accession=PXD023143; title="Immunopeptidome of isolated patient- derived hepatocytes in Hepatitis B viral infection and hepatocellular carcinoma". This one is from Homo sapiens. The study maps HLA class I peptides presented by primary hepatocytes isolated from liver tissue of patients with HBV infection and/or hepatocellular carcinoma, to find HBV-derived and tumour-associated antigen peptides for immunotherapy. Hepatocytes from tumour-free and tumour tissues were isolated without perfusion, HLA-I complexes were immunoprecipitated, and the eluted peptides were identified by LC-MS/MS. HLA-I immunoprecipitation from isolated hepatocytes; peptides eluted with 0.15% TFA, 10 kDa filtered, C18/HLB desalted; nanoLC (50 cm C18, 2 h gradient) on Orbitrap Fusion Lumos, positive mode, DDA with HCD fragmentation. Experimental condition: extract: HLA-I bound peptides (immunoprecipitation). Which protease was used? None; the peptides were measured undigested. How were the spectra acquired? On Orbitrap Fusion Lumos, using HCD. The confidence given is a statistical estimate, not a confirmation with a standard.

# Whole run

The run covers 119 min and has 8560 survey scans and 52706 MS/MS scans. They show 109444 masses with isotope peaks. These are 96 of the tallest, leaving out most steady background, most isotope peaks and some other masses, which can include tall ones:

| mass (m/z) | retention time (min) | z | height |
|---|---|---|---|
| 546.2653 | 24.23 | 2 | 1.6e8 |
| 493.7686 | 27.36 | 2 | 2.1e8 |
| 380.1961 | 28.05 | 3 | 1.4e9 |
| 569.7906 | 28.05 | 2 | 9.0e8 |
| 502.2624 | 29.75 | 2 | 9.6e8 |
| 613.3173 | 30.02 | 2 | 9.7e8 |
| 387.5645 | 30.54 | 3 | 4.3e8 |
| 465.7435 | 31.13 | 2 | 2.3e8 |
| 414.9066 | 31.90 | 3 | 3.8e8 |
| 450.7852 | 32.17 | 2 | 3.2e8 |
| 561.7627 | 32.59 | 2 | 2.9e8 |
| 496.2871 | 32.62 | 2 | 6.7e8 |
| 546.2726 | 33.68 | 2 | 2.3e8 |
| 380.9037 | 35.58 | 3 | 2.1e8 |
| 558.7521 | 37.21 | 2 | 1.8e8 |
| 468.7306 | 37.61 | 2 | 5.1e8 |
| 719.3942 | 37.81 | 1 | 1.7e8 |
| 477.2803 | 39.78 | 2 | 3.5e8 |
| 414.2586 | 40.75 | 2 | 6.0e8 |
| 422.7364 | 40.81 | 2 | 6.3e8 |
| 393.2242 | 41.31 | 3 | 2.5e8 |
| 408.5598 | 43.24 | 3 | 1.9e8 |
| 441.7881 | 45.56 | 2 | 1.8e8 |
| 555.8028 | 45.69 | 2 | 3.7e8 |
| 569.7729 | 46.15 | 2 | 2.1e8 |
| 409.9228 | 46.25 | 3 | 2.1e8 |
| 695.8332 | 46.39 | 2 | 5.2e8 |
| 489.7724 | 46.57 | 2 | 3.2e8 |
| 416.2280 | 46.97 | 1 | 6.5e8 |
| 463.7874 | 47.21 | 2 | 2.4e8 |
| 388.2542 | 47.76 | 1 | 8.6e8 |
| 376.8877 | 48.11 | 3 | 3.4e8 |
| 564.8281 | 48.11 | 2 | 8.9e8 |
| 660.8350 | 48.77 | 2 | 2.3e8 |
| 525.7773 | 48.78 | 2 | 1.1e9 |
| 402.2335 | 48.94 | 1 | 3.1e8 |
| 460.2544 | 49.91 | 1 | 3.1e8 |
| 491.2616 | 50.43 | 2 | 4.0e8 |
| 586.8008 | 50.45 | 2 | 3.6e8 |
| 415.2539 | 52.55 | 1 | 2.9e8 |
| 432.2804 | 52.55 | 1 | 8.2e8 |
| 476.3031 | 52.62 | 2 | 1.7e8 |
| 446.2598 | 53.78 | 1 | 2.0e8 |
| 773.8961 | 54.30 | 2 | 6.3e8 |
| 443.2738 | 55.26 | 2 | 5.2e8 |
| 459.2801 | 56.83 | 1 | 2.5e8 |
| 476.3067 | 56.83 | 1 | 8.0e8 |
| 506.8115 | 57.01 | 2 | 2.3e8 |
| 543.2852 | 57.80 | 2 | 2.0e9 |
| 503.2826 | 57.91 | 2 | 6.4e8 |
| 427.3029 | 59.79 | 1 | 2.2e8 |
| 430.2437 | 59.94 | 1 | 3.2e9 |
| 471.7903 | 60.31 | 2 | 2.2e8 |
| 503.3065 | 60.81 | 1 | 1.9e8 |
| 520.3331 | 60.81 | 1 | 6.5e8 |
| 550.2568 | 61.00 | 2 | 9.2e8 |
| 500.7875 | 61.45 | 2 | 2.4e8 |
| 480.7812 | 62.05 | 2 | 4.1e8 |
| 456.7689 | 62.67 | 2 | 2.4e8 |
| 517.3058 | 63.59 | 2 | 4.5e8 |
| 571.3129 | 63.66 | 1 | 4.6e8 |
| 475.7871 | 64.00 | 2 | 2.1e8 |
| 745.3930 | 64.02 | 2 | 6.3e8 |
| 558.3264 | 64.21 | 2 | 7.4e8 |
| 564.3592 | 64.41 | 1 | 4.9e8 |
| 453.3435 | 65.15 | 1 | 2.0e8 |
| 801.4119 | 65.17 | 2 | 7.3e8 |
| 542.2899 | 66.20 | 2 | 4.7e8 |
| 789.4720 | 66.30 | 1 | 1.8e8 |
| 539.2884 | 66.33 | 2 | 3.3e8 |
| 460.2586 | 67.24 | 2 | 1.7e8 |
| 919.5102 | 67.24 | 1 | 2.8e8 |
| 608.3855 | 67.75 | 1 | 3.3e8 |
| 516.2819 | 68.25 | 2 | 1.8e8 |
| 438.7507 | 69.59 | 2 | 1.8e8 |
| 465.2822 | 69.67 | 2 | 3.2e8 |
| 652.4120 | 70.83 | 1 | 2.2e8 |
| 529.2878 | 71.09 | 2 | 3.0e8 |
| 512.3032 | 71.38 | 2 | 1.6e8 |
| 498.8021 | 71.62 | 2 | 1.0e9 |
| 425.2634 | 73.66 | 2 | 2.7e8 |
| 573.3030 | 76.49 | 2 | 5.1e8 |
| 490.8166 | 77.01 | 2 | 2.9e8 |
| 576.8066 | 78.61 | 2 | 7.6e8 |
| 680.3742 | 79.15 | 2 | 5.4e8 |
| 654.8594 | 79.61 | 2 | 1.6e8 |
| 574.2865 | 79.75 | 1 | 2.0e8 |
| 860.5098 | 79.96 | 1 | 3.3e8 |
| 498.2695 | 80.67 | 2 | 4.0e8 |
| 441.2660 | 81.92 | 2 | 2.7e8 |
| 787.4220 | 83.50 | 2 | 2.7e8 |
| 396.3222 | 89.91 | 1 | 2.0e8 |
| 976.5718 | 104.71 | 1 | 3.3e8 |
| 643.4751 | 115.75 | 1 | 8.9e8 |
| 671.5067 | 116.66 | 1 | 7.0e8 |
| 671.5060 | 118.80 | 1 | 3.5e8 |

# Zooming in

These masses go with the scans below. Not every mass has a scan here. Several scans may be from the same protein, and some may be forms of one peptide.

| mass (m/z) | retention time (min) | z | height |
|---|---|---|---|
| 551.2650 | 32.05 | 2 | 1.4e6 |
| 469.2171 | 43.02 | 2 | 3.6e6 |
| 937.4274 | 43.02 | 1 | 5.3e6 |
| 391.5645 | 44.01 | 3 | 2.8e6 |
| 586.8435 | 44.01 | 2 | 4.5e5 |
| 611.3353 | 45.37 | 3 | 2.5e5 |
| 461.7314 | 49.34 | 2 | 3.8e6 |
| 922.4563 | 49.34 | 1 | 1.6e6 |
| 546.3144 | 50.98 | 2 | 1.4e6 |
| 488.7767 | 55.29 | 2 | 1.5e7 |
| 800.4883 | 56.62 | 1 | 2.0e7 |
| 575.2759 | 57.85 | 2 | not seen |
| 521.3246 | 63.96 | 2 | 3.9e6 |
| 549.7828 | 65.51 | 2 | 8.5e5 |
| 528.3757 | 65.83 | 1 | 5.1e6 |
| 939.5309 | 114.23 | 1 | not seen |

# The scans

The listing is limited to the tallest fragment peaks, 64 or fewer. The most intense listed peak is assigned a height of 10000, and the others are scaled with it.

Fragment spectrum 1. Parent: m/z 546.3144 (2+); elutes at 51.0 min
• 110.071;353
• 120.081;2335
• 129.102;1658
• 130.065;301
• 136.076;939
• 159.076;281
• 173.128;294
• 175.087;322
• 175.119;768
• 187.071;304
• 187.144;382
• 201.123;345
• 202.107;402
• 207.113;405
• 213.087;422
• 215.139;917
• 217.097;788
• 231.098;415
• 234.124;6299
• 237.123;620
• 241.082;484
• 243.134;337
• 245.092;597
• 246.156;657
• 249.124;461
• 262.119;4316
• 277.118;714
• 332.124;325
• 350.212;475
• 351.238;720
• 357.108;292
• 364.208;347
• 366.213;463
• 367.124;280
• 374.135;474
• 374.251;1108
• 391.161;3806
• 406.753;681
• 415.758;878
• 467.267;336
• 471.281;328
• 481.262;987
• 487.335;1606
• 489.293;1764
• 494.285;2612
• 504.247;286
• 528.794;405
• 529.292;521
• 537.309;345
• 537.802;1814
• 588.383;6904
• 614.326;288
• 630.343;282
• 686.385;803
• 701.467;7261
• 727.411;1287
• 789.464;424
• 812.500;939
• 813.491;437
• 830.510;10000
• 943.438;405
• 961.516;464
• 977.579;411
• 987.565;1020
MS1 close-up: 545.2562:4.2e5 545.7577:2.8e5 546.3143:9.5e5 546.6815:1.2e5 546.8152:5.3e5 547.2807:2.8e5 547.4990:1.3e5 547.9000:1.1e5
Identified fragments: 175.119: y1 +R; 246.156: y2 +A; 374.251: y3 +K; 487.335: y4 +I; 588.383: y5 +T; 701.467: y6 +I; 351.238: y6^2; 830.510: y7 +E; 415.758: y7^2; 977.579: y8 +F; 489.293: y8^2; 262.119: b2 +NF; 391.161: b3 +E; 504.247: b4 +I; 812.500: y7-H2O; 813.491: y7-NH3; 406.753: y7-H2O^2; 245.092: b2-NH3; 374.135: b3-NH3; 234.124: a2; 537.309: parent-H2O^2; 537.802: parent-NH3^2; 187.144: int. IT-CO; 215.139: int. IT; 243.134: int. EI; 249.124: int. FE-CO; 277.118: int. FE; 120.081: imm. F
Proposed sequence: NFEITIKAR
How sure: 0.99
Protein: Complement C5 (C5, P01031)

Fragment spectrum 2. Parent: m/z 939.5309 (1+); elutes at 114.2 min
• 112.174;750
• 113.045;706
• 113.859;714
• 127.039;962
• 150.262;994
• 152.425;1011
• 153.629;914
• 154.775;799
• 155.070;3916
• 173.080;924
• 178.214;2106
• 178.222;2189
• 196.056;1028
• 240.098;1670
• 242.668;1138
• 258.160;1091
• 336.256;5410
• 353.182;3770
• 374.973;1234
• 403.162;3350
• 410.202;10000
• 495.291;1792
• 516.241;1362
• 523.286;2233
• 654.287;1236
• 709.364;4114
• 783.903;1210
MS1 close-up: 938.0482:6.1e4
Identified fragments: 240.098: b2 +(pyro)-QQ; 353.182: b3 +L; 410.202: b4 +G; 523.286: b5 +L; 709.364: b6 +W; 495.291: a5
Proposed sequence: (pyro)-QQLGLWVI
How sure: 0.99
Protein: Zinc transporter ZIP13 (SLC39A13, Q96H72)

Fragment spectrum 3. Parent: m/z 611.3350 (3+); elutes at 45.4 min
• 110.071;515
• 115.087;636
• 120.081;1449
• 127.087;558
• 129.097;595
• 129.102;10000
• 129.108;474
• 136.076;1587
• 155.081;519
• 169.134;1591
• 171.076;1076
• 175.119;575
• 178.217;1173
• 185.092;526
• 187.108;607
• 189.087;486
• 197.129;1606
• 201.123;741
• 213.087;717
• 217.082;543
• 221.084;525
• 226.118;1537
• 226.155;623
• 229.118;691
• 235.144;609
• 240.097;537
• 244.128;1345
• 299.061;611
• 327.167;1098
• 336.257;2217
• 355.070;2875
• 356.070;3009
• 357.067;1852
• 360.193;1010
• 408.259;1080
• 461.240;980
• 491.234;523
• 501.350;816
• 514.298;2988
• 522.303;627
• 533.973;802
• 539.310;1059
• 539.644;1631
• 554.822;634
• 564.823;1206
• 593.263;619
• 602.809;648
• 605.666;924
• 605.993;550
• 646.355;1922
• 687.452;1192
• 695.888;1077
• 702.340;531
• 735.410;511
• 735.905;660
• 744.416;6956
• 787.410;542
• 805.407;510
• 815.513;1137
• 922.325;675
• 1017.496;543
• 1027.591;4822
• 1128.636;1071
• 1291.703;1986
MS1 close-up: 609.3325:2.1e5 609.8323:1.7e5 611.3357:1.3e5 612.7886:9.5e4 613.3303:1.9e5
Identified fragments: 501.350: y4; 687.452: y6 +SV; 815.513: y7 +Q; 408.259: y7^2; 1027.591: y9 +PD; 514.298: y9^2; 1128.636: y10 +T; 564.823: y10^2; 1291.703: y11 +Y; 646.355: y11^2; 695.888: y12^2 +V; 744.416: y13^2 +P; 539.310: y14^3 +K; 217.082: b2 +TD; 805.407: b7; 1017.496: b9 +PD; 735.410: y13-H2O^2; 735.905: y13-NH3^2; 327.167: b3-H2O; 189.087: a2; 605.666: parent-NH3^3; 169.134: int. PV-CO; 185.092: int. PD-CO; 187.108: int. SV; 197.129: int. PV; 213.087: int. PD; 226.155: int. KP; 244.128: int. DK; 360.193: int. PVY; 461.240: int. PVYT; 136.076: imm. Y; 539.644: y14^3 M+1
Proposed sequence: TDKPVYTPDQSVKVRV
How sure: 0.99
Protein: Complement C5 (C5, P01031)

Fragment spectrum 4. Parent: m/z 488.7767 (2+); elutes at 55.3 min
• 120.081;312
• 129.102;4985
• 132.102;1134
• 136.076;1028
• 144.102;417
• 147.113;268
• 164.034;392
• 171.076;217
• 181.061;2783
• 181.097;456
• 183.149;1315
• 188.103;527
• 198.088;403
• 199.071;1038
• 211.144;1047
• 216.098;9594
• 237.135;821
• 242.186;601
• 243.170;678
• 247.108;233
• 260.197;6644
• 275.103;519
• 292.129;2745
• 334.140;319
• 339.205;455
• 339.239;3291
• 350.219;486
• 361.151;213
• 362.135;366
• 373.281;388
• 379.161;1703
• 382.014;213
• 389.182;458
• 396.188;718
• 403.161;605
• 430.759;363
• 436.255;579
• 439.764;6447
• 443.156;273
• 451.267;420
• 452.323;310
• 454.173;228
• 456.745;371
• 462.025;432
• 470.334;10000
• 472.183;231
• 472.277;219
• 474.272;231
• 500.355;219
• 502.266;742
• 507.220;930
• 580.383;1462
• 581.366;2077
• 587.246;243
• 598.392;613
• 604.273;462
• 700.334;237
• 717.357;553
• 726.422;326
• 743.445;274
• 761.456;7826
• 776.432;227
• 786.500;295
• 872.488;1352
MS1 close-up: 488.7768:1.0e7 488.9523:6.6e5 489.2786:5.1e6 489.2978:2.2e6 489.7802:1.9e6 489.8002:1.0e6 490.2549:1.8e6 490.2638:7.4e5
Identified fragments: 132.102: y1 +L; 260.197: y2 +K; 373.281: y3 +I; 470.334: y4 +P; 598.392: y5 +Q; 761.456: y6 +Y; 216.098: b2 +SQ; 379.161: b3 +Y; 507.220: b4 +Q; 604.273: b5 +P; 717.357: b6 +I; 242.186: y2-H2O; 243.170: y2-NH3; 452.323: y4-H2O; 581.366: y5-NH3; 872.488: y7-NH3; 198.088: b2-H2O; 199.071: b2-NH3; 361.151: b3-H2O; 362.135: b3-NH3; 587.246: b5-NH3; 700.334: b6-NH3; 188.103: a2; 183.149: int. PI-CO; 211.144: int. PI; 292.129: int. QY; 339.205: int. QPI; 339.239: int. PIK; 389.182: int. YQP; 502.266: int. YQPI; 136.076: imm. Y
Proposed sequence: SQYQPIKL
How sure: 0.99
Protein: Complement C5 (C5, P01031)

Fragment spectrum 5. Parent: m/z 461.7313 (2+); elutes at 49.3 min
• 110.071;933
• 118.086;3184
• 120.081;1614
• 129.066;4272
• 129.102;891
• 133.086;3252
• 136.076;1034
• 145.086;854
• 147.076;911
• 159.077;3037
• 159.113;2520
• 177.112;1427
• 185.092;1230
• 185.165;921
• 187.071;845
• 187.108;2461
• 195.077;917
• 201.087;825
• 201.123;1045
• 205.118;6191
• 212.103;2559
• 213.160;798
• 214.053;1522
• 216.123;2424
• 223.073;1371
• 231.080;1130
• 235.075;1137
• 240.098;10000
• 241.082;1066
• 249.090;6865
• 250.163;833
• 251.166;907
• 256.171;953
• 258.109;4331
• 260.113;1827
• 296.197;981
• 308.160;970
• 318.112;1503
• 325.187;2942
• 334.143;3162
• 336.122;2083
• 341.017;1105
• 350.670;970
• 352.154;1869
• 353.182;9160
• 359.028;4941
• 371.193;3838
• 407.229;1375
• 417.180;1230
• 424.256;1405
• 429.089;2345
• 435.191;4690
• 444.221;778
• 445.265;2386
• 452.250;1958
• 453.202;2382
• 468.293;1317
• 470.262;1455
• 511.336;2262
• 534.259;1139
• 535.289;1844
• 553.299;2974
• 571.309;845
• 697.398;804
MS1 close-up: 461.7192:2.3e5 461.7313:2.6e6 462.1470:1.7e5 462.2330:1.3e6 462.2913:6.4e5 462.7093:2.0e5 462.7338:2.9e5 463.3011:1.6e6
Identified fragments: 118.086: y1 +V; 205.118: y2 +S; 352.154: y3 +M(ox); 453.202: y4 +T; 258.109: b2 +EQ; 371.193: b3 +L; 470.262: b4 +V; 571.309: b5 +T; 187.108: y2-H2O; 334.143: y3-H2O; 435.191: y4-H2O; 534.259: y5-H2O; 240.098: b2-H2O; 241.082: b2-NH3; 353.182: b3-H2O; 452.250: b4-H2O; 553.299: b5-H2O; 185.165: int. LV-CO; 201.123: int. VT; 213.160: int. LV; 231.080: int. TM(ox)-H2O; 235.075: int. M(ox)S; 249.090: int. TM(ox); 318.112: int. TM(ox)S-H2O; 336.122: int. TM(ox)S
Proposed sequence: EQLVTM(ox)SV
How sure: 0.99
Protein: Transcription factor Maf (MAF, O75444)

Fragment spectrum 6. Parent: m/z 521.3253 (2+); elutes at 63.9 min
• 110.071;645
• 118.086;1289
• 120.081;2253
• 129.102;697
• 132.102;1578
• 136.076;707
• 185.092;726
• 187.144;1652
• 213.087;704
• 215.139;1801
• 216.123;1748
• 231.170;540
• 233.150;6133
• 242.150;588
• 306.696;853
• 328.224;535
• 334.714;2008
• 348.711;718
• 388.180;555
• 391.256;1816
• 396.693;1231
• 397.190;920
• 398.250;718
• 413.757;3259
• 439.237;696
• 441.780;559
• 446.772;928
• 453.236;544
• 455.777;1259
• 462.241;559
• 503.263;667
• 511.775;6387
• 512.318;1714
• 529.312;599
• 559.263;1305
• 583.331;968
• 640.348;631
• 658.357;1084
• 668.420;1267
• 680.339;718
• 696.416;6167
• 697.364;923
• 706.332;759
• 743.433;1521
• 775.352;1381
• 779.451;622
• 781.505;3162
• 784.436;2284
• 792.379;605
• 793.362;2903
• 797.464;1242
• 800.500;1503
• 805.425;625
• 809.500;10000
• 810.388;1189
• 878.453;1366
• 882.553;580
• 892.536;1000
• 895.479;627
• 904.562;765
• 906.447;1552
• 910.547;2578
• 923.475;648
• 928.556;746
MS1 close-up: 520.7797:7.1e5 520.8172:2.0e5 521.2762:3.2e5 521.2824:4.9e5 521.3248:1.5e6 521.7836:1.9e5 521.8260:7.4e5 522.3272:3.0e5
Identified fragments: 132.102: y1 +I; 233.150: y2 +T; 800.500: y7; 928.556: y8 +Q; 242.150: b2 +LQ; 398.250: b3 +R; 583.331: b5 +QG; 696.416: b6 +L; 348.711: b6^2; 809.500: b7 +L; 910.547: b8 +T; 455.777: b8^2; 215.139: y2-H2O; 328.224: y3-H2O; 892.536: b8-H2O; 446.772: b8-H2O^2; 668.420: a6; 781.505: a7; 882.553: a8; 512.318: parent-H2O^2
Proposed sequence: LQRQGLLTI
How sure: 0.99
Protein: Forkhead box protein P1 (FOXP1, Q9H334)

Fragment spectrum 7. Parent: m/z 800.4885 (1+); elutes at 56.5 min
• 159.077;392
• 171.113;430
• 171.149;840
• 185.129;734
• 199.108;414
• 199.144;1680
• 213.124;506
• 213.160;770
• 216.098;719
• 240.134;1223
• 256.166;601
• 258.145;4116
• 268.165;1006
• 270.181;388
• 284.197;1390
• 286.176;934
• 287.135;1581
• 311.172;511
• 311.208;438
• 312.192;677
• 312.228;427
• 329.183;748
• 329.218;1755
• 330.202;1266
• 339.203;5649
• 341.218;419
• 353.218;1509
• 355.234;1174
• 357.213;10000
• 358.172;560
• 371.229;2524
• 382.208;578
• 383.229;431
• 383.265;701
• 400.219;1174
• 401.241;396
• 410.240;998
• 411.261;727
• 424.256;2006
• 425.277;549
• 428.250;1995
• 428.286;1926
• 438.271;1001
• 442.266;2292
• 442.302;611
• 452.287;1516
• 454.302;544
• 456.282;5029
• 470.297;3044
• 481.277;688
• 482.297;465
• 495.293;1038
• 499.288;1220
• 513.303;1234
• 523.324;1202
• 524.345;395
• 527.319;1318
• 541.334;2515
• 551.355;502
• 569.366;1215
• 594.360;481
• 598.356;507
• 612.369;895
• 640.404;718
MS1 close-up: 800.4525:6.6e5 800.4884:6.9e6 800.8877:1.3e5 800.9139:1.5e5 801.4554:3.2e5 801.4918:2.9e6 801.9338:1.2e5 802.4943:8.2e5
Identified fragments: 199.144: b2 +VV; 286.176: b3 +S; 357.213: b4 +A; 456.282: b5 +V; 569.366: b6 +I; 640.404: b7 +A; 339.203: b4-H2O; 438.271: b5-H2O; 551.355: b6-H2O; 171.149: a2; 329.218: a4; 428.286: a5; 240.134: int. VSA-H2O; 256.166: int. IAA; 258.145: int. VSA; 284.197: int. AVI; 355.234: int. AVIA; 371.229: int. SAVI
Proposed sequence: VVSAVIAAA
How sure: 0.75
Lower-ranked matches: VVGVSAVLG (confidence 0.15)
Different peptides fit this precursor.
Protein: Transcription factor Maf (MAF, O75444), if the peptide is right

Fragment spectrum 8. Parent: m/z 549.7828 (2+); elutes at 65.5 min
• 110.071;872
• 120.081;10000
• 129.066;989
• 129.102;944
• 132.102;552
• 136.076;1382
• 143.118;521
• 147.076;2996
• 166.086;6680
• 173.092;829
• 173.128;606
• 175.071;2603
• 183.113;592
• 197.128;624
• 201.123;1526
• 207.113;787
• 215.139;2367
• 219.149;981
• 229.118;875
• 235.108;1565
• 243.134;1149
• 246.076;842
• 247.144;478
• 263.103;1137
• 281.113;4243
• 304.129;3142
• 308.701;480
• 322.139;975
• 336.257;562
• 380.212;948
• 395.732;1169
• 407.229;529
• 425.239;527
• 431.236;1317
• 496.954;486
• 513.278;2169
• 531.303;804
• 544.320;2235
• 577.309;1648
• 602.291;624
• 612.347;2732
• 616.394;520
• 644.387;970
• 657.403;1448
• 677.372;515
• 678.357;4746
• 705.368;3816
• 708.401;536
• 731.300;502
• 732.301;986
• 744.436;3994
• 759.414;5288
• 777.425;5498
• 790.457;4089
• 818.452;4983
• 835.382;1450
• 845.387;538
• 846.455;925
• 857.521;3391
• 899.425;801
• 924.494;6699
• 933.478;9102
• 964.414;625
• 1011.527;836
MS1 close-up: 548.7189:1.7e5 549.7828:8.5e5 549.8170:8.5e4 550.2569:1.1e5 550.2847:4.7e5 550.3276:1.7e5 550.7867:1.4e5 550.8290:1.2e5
Identified fragments: 166.086: y1 +F; 281.113: y2 +D; 678.357: y5 +RQI; 777.425: y6 +V; 924.494: y7 +F; 1011.527: y8 +S; 175.071: b2 +SS; 322.139: b3 +F; 577.309: b5 +VR; 705.368: b6 +Q; 818.452: b7 +I; 933.478: b8 +D; 263.103: y2-H2O; 759.414: y6-H2O; 380.212: y6-H2O^2; 304.129: b3-H2O; 147.076: a2; 677.372: a6; 790.457: a7; 201.123: int. ID-CO; 207.113: int. SF-CO; 219.149: int. FV-CO; 229.118: int. ID; 235.108: int. SF; 247.144: int. FV; 513.278: int. RQID; 531.303: int. FVRQ; 120.081: imm. F
Proposed sequence: SSFVRQIDF
How sure: 0.99
Protein: Patatin-like phospholipase domain-containing protein 7 (PNPLA7, Q6ZV29)
Probable second peptide in the scan: EILSLIQQR (2+), giving 243.134: b2; 431.236: y3; 544.320: y4; 657.403: y5; 744.436: y6; 857.521: y7

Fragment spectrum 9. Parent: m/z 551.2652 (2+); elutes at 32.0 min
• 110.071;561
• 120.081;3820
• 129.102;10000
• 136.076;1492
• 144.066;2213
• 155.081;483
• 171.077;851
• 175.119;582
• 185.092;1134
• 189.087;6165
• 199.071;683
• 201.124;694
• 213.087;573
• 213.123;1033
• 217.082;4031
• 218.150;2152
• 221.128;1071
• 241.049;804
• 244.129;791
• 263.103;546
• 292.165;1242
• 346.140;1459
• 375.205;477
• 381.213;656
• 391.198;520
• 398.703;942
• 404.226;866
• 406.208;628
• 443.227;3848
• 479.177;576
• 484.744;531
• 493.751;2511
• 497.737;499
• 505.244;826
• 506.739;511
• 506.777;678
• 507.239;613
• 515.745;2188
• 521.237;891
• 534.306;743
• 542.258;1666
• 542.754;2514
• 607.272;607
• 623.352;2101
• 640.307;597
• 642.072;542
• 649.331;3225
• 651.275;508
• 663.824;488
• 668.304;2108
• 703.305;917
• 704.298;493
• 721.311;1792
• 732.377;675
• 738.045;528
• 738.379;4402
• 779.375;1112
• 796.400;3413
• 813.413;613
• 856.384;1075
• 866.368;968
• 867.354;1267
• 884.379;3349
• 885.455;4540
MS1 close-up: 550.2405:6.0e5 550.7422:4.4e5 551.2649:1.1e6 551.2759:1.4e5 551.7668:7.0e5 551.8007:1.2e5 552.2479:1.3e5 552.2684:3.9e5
Identified fragments: 218.150: y2 +KA; 381.213: y3 +Y; 623.352: y5 +KN; 738.379: y6 +D; 885.455: y7 +F; 443.227: y7^2; 493.751: y8^2 +T; 217.082: b2 +DT; 479.177: b4 +FD; 607.272: b5 +K; 721.311: b6 +N; 884.379: b7 +Y; 506.739: b8^2 +K; 201.124: y2-NH3; 484.744: y8-H2O^2; 199.071: b2-H2O; 346.140: b3-H2O; 703.305: b6-H2O; 866.368: b7-H2O; 867.354: b7-NH3; 497.737: b8-H2O^2; 189.087: a2; 856.384: a7; 542.258: parent-H2O^2; 542.754: parent-NH3^2; 244.129: int. DK; 263.103: int. FD; 292.165: int. YK; 391.198: int. FDK; 406.208: int. KNY; 505.244: int. FDKN; 521.237: int. DKNY; 534.306: int. KNYK; 120.081: imm. F; 136.076: imm. Y; 507.239: b8^2 M+1
Proposed sequence: DTFDKNYKA
How sure: 0.99
Protein: Ras-related protein Rab-34 (RAB34, Q9BZG1)

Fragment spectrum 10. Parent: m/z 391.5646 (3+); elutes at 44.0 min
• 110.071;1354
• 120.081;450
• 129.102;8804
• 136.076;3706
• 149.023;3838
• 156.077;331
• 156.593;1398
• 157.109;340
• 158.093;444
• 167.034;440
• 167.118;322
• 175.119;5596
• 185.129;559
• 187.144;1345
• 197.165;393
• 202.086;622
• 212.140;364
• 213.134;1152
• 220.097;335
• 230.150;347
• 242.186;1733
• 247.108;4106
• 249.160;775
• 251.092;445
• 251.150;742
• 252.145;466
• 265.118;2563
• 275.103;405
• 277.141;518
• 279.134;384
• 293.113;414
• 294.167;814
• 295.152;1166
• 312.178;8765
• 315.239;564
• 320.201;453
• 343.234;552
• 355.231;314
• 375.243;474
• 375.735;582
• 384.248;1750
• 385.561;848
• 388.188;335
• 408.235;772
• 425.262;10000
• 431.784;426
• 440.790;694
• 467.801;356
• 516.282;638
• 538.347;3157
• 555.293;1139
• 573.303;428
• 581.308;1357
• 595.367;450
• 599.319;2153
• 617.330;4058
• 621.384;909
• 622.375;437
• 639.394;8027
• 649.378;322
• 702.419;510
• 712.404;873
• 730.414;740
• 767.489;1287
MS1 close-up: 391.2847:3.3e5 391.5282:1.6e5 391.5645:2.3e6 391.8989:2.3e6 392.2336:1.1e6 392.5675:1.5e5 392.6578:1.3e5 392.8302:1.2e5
Identified fragments: 175.119: y1 +R; 312.178: y2 +H; 156.593: y2^2; 425.262: y3 +L; 213.134: y3^2; 538.347: y4 +I; 639.394: y5 +T; 320.201: y5^2; 767.489: y6 +K; 384.248: y6^2; 440.790: y7^2 +L; 293.113: b2 +EY; 157.109: y1-H2O; 158.093: y1-NH3; 294.167: y2-H2O; 295.152: y2-NH3; 408.235: y3-NH3; 621.384: y5-H2O; 375.243: y6-H2O^2; 375.735: y6-NH3^2; 431.784: y7-H2O^2; 275.103: b2-H2O; 388.188: b3-H2O; 516.282: b4-H2O; 617.330: b5-H2O; 730.414: b6-H2O; 265.118: a2; 385.561: parent-H2O^3; 212.140: int. KT-H2O; 230.150: int. KT; 242.186: int. LK; 251.150: int. LH; 343.234: int. LKT; 110.071: imm. H; 136.076: imm. Y
Proposed sequence: EYLKTILHR
How sure: 0.99
Protein: Serine/threonine-protein phosphatase 2A 56 kDa regulatory subunit beta isoform (PPP2R5B, Q15173)

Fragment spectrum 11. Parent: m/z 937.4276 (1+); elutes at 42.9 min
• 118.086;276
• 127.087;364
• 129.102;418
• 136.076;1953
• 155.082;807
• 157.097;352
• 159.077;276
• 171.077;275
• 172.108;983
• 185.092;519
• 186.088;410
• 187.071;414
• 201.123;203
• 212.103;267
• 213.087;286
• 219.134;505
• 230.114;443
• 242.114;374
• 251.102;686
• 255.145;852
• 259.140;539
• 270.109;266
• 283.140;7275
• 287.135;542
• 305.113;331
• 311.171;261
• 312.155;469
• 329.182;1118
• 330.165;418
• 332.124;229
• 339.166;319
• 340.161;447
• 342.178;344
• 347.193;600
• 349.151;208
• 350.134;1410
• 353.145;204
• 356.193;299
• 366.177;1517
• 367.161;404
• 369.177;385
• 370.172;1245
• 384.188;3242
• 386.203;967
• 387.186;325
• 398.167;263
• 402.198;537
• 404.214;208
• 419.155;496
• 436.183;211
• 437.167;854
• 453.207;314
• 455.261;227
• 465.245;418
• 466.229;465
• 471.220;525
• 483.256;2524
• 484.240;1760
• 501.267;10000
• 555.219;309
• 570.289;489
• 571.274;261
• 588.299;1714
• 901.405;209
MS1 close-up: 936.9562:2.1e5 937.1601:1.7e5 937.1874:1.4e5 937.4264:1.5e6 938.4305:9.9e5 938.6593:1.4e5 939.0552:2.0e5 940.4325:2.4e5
Identified fragments: 118.086: y1 +V; 219.134: y2 +T; 347.193: y3 +Q; 404.214: y4 +G; 501.267: y5 +P; 588.299: y6 +S; 187.071: b2 +DA; 350.134: b3 +Y; 437.167: b4 +S; 201.123: y2-H2O; 329.182: y3-H2O; 386.203: y4-H2O; 387.186: y4-NH3; 483.256: y5-H2O; 484.240: y5-NH3; 570.289: y6-H2O; 571.274: y6-NH3; 419.155: b4-H2O; 159.077: a2; 127.087: int. PG-CO; 155.082: int. PG; 157.097: int. SP-CO; 185.092: int. SP; 186.088: int. GQ; 212.103: int. QT-H2O; 230.114: int. QT; 242.114: int. SPG; 251.102: int. YS; 283.140: int. PGQ; 287.135: int. GQT; 370.172: int. SPGQ; 384.188: int. PGQT; 136.076: imm. Y
Proposed sequence: DAYSPGQTV
How sure: 0.99
Protein: Complement C5 (C5, P01031)

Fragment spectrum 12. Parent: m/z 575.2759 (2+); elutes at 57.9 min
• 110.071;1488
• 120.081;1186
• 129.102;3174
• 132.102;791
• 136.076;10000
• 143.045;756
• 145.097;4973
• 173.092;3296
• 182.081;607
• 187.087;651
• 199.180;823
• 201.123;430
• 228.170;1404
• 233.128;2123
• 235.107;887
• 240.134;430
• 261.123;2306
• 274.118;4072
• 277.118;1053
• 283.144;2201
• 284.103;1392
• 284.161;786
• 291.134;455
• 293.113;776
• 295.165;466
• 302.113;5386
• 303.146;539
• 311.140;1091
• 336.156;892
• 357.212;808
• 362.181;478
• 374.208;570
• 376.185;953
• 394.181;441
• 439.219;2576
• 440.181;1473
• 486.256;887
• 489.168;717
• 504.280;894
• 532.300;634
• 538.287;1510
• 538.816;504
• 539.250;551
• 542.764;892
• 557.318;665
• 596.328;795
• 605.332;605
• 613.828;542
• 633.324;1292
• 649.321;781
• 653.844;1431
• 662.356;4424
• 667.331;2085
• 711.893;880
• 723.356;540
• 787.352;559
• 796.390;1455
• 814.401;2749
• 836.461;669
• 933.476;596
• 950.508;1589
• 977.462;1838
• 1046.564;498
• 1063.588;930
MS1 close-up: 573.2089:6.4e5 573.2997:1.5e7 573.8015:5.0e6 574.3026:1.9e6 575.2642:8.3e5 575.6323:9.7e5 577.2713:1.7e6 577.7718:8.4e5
Identified fragments: 182.081: y1 +Y; 439.219: y3 +KE; 538.287: y4 +V; 667.331: y5 +E; 814.401: y6 +F; 977.462: y7 +Y; 173.092: b2 +TA; 336.156: b3 +Y; 293.113: y2-H2O; 649.321: y5-H2O; 796.390: y6-H2O; 145.097: a2; 357.212: int. EVK; 376.185: int. FEV; 440.181: int. YFE; 486.256: int. EVKE; 504.280: int. FEVK; 539.250: int. YFEV; 120.081: imm. F; 136.076: imm. Y
Proposed sequence: TAYFEVKEY
How sure: 0.99
Protein: Complement C5 (C5, P01031)

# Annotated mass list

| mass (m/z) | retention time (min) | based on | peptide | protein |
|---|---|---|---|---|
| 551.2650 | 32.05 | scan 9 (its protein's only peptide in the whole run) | DTFDKNYKA | RAB34 (rests on one peptide) |
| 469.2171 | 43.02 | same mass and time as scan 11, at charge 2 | DAYSPGQTV | C5 |
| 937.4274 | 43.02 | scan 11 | DAYSPGQTV | C5 |
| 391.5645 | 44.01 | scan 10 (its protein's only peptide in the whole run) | EYLKTILHR | PPP2R5B (rests on one peptide) |
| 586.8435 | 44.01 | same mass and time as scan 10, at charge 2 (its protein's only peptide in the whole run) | EYLKTILHR | PPP2R5B (rests on one peptide) |
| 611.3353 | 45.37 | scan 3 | TDKPVYTPDQSVKVRV | C5 |
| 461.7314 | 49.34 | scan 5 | EQLVTM(ox)SV | MAF |
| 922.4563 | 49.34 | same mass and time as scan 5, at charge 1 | EQLVTM(ox)SV | MAF |
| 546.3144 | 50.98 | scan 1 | NFEITIKAR | C5 |
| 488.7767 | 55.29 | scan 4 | SQYQPIKL | C5 |
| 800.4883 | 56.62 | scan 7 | VVSAVIAAA (uncertain) | MAF, if the peptide is right |
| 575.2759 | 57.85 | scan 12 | TAYFEVKEY | C5 |
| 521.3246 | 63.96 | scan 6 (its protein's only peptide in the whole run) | LQRQGLLTI | FOXP1 (rests on one peptide) |
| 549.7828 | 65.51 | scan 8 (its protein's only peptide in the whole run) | SSFVRQIDF | PNPLA7 (rests on one peptide) |
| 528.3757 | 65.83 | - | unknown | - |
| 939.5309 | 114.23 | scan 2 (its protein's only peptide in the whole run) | (pyro)-QQLGLWVI | SLC39A13 (rests on one peptide) |

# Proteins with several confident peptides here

- Scans 1, 3, 4, 11 and 12: 5 peptides of Complement C5 (C5, P01031). These scans cover residues 130-145, 214-222, 245-253, 580-588 and 1122-1129 of its 1676 residues.